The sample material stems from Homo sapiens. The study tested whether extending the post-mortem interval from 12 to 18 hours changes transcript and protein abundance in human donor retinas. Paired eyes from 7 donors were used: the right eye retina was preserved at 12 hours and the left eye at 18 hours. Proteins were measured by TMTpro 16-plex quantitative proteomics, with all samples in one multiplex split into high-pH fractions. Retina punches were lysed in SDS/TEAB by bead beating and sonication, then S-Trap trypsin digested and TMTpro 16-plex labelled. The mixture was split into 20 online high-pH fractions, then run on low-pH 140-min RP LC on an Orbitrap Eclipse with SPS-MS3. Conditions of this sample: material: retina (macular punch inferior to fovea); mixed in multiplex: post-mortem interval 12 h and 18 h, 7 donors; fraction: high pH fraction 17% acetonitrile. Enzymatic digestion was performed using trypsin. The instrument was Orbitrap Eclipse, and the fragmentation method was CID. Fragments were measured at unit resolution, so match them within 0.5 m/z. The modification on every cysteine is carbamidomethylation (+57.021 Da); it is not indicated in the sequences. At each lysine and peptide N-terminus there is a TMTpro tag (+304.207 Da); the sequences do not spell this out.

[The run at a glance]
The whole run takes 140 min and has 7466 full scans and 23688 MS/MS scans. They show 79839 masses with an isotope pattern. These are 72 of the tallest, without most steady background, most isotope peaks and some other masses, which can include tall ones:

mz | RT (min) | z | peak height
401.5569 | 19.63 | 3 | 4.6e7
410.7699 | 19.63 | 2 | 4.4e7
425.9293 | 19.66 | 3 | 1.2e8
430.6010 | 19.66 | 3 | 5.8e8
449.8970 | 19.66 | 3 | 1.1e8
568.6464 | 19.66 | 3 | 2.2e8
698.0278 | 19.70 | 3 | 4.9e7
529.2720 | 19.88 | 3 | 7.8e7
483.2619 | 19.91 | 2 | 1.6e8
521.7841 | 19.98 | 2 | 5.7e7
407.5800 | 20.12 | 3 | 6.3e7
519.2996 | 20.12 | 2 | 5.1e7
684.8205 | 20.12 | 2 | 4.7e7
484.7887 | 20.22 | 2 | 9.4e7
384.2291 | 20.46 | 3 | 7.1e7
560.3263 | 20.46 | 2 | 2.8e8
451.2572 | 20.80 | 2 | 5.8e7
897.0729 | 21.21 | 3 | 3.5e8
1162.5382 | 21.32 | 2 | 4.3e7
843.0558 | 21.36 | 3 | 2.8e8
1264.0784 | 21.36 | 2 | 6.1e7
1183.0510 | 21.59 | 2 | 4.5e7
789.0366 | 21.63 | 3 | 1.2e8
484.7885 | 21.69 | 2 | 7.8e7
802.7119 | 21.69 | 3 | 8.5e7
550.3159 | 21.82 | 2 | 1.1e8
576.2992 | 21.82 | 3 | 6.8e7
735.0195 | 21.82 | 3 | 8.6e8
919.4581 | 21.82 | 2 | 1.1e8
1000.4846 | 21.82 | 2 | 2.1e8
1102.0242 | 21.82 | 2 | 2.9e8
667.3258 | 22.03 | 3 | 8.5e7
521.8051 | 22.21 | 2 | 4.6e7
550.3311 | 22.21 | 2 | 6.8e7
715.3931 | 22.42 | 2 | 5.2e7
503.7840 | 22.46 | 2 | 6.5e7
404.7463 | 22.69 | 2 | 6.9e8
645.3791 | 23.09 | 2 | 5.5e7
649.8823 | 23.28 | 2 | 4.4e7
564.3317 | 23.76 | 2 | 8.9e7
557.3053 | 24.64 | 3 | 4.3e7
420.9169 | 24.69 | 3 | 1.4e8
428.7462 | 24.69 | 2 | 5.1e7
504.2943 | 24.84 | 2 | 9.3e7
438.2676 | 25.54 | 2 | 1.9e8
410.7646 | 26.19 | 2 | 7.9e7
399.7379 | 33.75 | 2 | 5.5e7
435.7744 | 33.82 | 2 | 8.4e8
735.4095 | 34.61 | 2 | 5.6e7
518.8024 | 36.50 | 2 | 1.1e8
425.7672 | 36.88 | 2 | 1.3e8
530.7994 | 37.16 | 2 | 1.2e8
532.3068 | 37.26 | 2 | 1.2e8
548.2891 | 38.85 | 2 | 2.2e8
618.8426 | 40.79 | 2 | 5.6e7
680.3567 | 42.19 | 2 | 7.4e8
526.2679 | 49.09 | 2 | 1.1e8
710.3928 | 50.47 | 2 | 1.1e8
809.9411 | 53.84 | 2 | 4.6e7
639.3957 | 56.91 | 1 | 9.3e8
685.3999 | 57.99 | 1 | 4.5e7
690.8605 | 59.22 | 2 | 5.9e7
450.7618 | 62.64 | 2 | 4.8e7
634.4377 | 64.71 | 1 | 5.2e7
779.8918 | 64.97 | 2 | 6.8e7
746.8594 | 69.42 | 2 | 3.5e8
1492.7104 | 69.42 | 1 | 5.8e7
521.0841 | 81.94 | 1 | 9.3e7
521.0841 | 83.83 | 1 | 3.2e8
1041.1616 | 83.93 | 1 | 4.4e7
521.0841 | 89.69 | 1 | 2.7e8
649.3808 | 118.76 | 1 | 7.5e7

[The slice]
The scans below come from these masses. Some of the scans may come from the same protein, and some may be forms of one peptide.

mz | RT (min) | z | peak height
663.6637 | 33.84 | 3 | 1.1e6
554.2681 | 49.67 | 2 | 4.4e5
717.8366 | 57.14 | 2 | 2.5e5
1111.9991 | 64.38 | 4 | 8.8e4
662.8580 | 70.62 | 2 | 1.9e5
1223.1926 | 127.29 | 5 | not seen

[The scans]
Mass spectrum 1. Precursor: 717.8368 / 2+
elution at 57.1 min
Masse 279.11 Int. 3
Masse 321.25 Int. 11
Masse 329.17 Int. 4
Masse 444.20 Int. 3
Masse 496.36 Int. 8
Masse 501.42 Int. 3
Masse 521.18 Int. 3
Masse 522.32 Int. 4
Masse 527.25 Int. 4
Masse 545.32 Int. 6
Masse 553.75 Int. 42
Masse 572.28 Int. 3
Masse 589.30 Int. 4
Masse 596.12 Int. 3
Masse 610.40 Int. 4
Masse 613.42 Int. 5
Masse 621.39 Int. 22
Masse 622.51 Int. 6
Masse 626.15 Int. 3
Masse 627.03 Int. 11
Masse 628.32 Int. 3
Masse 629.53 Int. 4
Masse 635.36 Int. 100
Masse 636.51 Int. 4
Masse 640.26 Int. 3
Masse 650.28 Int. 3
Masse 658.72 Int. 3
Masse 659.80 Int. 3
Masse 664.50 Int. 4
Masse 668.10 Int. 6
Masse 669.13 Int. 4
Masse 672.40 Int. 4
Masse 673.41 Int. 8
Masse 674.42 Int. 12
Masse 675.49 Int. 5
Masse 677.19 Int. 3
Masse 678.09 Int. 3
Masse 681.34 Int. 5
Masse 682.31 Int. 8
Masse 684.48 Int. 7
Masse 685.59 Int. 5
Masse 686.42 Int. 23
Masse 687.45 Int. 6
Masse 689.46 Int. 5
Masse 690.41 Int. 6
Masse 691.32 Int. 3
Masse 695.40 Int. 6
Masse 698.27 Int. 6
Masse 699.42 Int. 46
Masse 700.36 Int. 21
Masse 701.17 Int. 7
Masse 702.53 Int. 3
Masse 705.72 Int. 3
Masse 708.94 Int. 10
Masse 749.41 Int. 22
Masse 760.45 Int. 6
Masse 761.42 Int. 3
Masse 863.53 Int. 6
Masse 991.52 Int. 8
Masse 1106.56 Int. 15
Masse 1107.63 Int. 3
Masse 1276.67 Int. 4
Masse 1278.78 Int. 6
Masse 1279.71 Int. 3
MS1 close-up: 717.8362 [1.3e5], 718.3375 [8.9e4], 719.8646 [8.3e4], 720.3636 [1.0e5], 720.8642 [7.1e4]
Candidate peptides:
* GCQVNQDYF, 0.99
Labelled peaks:
686.42 y5
749.41 b4
1106.56 b7
708.94 prec-H2O++
991.52 b6
687.45 y5 isotope
863.53 b5
329.17 y2
522.32 b2
650.28 b3
444.20 y3
1107.63 b7 isotope
572.28 y4

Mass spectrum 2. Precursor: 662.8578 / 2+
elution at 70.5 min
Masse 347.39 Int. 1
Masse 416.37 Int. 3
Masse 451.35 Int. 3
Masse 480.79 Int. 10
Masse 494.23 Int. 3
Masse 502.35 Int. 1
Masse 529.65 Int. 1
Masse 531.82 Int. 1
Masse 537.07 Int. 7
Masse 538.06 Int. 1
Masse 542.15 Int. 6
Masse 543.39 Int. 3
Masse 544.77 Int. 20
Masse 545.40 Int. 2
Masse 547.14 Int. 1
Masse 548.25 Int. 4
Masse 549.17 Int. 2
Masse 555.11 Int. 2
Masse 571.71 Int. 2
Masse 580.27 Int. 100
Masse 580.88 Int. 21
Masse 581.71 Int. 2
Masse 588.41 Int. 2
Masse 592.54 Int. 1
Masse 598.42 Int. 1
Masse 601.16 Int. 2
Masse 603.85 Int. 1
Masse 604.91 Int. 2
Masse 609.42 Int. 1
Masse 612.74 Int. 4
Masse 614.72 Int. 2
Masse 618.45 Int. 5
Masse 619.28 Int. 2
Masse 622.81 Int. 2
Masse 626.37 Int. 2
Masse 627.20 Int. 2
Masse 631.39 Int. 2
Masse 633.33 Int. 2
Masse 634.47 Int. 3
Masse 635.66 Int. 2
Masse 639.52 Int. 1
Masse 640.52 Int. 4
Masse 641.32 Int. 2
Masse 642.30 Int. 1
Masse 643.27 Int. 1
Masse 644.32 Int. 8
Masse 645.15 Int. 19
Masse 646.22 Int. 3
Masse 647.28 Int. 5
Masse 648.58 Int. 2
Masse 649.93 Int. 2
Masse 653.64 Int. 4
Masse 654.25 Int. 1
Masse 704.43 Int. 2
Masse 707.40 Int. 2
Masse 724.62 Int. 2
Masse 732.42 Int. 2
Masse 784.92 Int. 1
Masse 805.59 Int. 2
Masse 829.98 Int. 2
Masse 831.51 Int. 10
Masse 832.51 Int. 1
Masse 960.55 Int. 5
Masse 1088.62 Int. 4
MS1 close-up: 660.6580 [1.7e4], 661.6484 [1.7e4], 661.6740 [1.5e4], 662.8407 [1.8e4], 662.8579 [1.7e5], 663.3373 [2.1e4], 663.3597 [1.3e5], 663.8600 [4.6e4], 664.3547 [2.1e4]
Candidate peptides:
* EAINVEQAF, 0.80
Labelled peaks:
831.51 b5
960.55 b6
618.45 b3
1088.62 b7
494.23 y4
619.28 b3 isotope
832.51 b5 isotope

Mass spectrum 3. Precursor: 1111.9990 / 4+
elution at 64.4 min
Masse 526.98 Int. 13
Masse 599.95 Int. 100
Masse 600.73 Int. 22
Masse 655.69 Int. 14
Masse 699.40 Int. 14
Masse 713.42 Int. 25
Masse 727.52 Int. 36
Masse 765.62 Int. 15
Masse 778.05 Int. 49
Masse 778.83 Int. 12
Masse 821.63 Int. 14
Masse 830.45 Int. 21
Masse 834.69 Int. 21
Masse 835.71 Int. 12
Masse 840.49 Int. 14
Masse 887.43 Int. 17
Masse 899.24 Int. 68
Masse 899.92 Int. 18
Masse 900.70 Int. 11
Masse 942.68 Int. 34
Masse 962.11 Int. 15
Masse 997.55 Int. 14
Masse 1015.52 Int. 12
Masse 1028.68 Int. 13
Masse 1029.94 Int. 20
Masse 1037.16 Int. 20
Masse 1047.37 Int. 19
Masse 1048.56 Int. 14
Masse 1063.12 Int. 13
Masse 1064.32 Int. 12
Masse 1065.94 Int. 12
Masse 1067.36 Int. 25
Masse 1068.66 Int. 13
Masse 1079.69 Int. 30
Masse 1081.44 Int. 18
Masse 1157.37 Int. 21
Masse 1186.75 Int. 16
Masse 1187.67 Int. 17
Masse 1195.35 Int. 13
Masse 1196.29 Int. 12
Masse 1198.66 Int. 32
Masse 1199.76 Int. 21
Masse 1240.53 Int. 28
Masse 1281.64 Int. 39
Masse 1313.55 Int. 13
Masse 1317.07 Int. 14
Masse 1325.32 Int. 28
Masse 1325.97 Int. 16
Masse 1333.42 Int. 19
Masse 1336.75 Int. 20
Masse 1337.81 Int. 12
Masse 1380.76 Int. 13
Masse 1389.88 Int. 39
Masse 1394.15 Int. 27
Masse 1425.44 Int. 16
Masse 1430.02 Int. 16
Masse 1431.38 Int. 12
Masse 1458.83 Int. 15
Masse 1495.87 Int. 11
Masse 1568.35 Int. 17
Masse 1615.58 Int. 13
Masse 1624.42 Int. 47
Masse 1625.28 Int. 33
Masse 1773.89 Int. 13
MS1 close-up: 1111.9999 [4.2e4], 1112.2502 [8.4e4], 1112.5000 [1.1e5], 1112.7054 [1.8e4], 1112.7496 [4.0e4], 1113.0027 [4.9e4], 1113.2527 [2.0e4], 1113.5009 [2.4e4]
Candidate peptides:
* DLGHPVEEEDELESGDQEDEDDESEDPGKDLDHI, 0.99
Labelled peaks:
599.95 y8++
899.24 b13++
778.05 b11++
1624.42 b26++
1389.88 y22++
1281.64 y20++
727.52 b4
942.68 b14++
1198.66 y8
1240.53 y30+++
1325.32 y21++
1394.15 b22++
713.42 b10++
834.69 b12++
1199.76 y8 isotope
1157.37 b18++
1336.75 b21++
887.43 y13++
1568.35 y25++
1458.83 b23++
765.62 y11++
699.40 a4
1773.89 y13
1028.68 b16++
526.98 b7++
1380.76 y22-H2O++
1313.55 y9

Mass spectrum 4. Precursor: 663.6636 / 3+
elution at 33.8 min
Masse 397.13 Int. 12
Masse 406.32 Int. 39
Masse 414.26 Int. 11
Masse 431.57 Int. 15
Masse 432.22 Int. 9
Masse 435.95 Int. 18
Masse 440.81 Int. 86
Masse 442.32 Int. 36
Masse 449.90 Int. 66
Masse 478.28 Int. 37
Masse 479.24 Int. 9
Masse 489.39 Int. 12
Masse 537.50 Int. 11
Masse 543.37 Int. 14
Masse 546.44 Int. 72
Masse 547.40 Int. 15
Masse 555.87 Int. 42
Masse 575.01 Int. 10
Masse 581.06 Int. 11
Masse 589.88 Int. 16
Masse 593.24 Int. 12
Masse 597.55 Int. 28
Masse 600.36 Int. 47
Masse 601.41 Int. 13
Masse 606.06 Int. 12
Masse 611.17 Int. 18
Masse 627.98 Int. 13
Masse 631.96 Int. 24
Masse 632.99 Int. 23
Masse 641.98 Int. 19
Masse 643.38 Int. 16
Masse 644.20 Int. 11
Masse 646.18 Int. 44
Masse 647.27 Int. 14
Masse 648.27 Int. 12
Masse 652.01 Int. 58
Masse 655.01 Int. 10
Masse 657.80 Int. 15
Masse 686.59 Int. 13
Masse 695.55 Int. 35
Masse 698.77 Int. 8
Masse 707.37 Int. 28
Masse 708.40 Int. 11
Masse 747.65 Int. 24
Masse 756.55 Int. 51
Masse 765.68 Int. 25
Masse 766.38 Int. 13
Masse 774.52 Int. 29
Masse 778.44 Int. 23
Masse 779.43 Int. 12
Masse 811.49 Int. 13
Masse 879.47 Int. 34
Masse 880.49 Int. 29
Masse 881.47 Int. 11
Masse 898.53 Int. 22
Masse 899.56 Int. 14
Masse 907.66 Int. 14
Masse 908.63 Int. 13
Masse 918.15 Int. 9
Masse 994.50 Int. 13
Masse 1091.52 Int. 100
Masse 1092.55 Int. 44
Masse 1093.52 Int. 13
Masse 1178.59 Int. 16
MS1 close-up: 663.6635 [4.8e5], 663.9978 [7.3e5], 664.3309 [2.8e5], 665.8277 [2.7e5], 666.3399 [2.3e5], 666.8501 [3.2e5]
Candidate peptides:
* HTGPNSPDTANDGFVR, 0.99
Labelled peaks:
1091.52 y10
546.44 y10++
449.90 b6++
756.55 b12++
600.36 b3
1092.55 y10 isotope
555.87 b8++
406.32 b5++
478.28 y4
442.32 b1
695.55 y13++
879.47 y8
774.52 y15++
707.37 y6
778.44 y7
898.53 b6
641.98 b10++
589.88 y11++
1178.59 y11
657.80 prec-H2O+++
543.37 b2
899.56 b6 isotope
994.50 y9
601.41 b3 isotope
811.49 b5
779.43 y7 isotope
593.24 y5
708.40 y6 isotope
414.26 a1
479.24 y4 isotope
698.77 b11++

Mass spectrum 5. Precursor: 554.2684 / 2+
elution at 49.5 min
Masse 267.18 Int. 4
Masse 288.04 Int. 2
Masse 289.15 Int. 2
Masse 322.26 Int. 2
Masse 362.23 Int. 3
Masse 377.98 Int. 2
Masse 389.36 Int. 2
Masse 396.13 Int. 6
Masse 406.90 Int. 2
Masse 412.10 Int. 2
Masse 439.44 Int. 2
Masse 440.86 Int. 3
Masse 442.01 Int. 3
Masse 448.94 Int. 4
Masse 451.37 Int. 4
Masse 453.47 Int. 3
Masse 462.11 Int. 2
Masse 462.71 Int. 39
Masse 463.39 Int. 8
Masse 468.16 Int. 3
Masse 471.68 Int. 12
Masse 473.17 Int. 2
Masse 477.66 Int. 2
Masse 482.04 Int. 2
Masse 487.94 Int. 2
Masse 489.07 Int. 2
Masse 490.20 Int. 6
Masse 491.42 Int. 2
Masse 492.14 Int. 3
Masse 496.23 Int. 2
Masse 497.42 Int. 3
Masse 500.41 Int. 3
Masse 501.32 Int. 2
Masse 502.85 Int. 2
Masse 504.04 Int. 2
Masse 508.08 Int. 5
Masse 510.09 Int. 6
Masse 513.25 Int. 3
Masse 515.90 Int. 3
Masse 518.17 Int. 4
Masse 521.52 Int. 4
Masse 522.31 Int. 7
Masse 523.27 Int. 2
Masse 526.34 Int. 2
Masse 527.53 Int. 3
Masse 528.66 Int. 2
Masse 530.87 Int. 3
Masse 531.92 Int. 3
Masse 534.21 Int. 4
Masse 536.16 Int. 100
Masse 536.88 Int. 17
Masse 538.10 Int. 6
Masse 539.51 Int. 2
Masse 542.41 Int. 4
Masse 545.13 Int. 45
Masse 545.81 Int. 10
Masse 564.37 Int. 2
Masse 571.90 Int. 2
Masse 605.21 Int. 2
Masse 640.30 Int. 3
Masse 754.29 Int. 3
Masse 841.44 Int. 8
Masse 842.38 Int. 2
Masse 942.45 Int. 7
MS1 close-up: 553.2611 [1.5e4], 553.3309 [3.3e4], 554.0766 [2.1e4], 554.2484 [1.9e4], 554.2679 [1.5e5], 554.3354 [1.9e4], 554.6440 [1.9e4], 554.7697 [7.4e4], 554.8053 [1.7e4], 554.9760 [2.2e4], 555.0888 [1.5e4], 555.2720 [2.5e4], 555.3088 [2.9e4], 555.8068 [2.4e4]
Candidate peptides:
* YGDGGSTF, 0.55
Labelled peaks:
545.13 prec-H2O++
841.44 b6
942.45 b7
267.18 y2
754.29 b5
497.42 a2
842.38 b6 isotope

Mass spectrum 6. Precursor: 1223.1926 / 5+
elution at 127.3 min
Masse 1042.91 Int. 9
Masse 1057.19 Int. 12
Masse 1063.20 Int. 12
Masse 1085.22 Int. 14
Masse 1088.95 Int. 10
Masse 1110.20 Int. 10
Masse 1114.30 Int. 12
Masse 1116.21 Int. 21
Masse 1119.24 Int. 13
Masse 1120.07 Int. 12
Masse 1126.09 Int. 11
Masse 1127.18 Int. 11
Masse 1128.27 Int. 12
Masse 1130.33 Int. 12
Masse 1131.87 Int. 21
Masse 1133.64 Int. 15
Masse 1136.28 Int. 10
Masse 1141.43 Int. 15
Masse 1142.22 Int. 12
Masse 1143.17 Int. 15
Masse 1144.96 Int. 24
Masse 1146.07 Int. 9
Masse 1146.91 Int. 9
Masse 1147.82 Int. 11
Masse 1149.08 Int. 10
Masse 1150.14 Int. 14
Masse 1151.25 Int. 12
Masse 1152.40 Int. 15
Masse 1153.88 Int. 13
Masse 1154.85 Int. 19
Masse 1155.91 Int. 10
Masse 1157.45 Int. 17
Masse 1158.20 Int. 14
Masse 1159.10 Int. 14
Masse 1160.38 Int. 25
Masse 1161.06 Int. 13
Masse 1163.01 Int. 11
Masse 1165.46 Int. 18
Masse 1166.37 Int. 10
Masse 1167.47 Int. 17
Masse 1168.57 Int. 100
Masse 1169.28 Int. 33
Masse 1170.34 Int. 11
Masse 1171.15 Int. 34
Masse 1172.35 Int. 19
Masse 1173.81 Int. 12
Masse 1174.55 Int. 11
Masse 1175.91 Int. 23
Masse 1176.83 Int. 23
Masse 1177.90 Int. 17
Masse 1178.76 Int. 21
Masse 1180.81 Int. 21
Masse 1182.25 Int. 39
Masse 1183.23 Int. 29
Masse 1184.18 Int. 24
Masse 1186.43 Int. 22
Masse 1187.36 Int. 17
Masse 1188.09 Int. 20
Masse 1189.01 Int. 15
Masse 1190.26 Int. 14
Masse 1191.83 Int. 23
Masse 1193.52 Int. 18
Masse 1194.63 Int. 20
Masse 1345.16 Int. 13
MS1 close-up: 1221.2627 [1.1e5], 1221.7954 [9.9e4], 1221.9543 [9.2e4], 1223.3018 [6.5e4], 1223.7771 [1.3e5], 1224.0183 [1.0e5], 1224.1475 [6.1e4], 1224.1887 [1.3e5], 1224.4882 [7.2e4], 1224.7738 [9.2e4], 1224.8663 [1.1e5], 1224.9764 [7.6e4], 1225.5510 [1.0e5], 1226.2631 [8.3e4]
Candidate peptides: unknown

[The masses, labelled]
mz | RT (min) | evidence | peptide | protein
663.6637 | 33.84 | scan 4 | HTGPNSPDTANDGFVR | HNRNPH1 (or a close relative)
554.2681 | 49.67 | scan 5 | YGDGGSTF (uncertain) | HNRNPH1, if the peptide is right
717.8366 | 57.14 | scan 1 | GCQVNQDYF | USO1
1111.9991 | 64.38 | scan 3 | DLGHPVEEEDELESGDQEDEDDESEDPGKDLDHI | USO1
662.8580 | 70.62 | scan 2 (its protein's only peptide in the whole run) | EAINVEQAF (uncertain) | RAB7A, if the peptide is right (rests on one peptide)
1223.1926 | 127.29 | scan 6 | unassigned | -

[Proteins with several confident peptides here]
- Scans 1 and 3: 2 peptides of General vesicular transport factor p115 (USO1, O60763). These scans cover residues 343-351 and 929-962 of its 962 residues.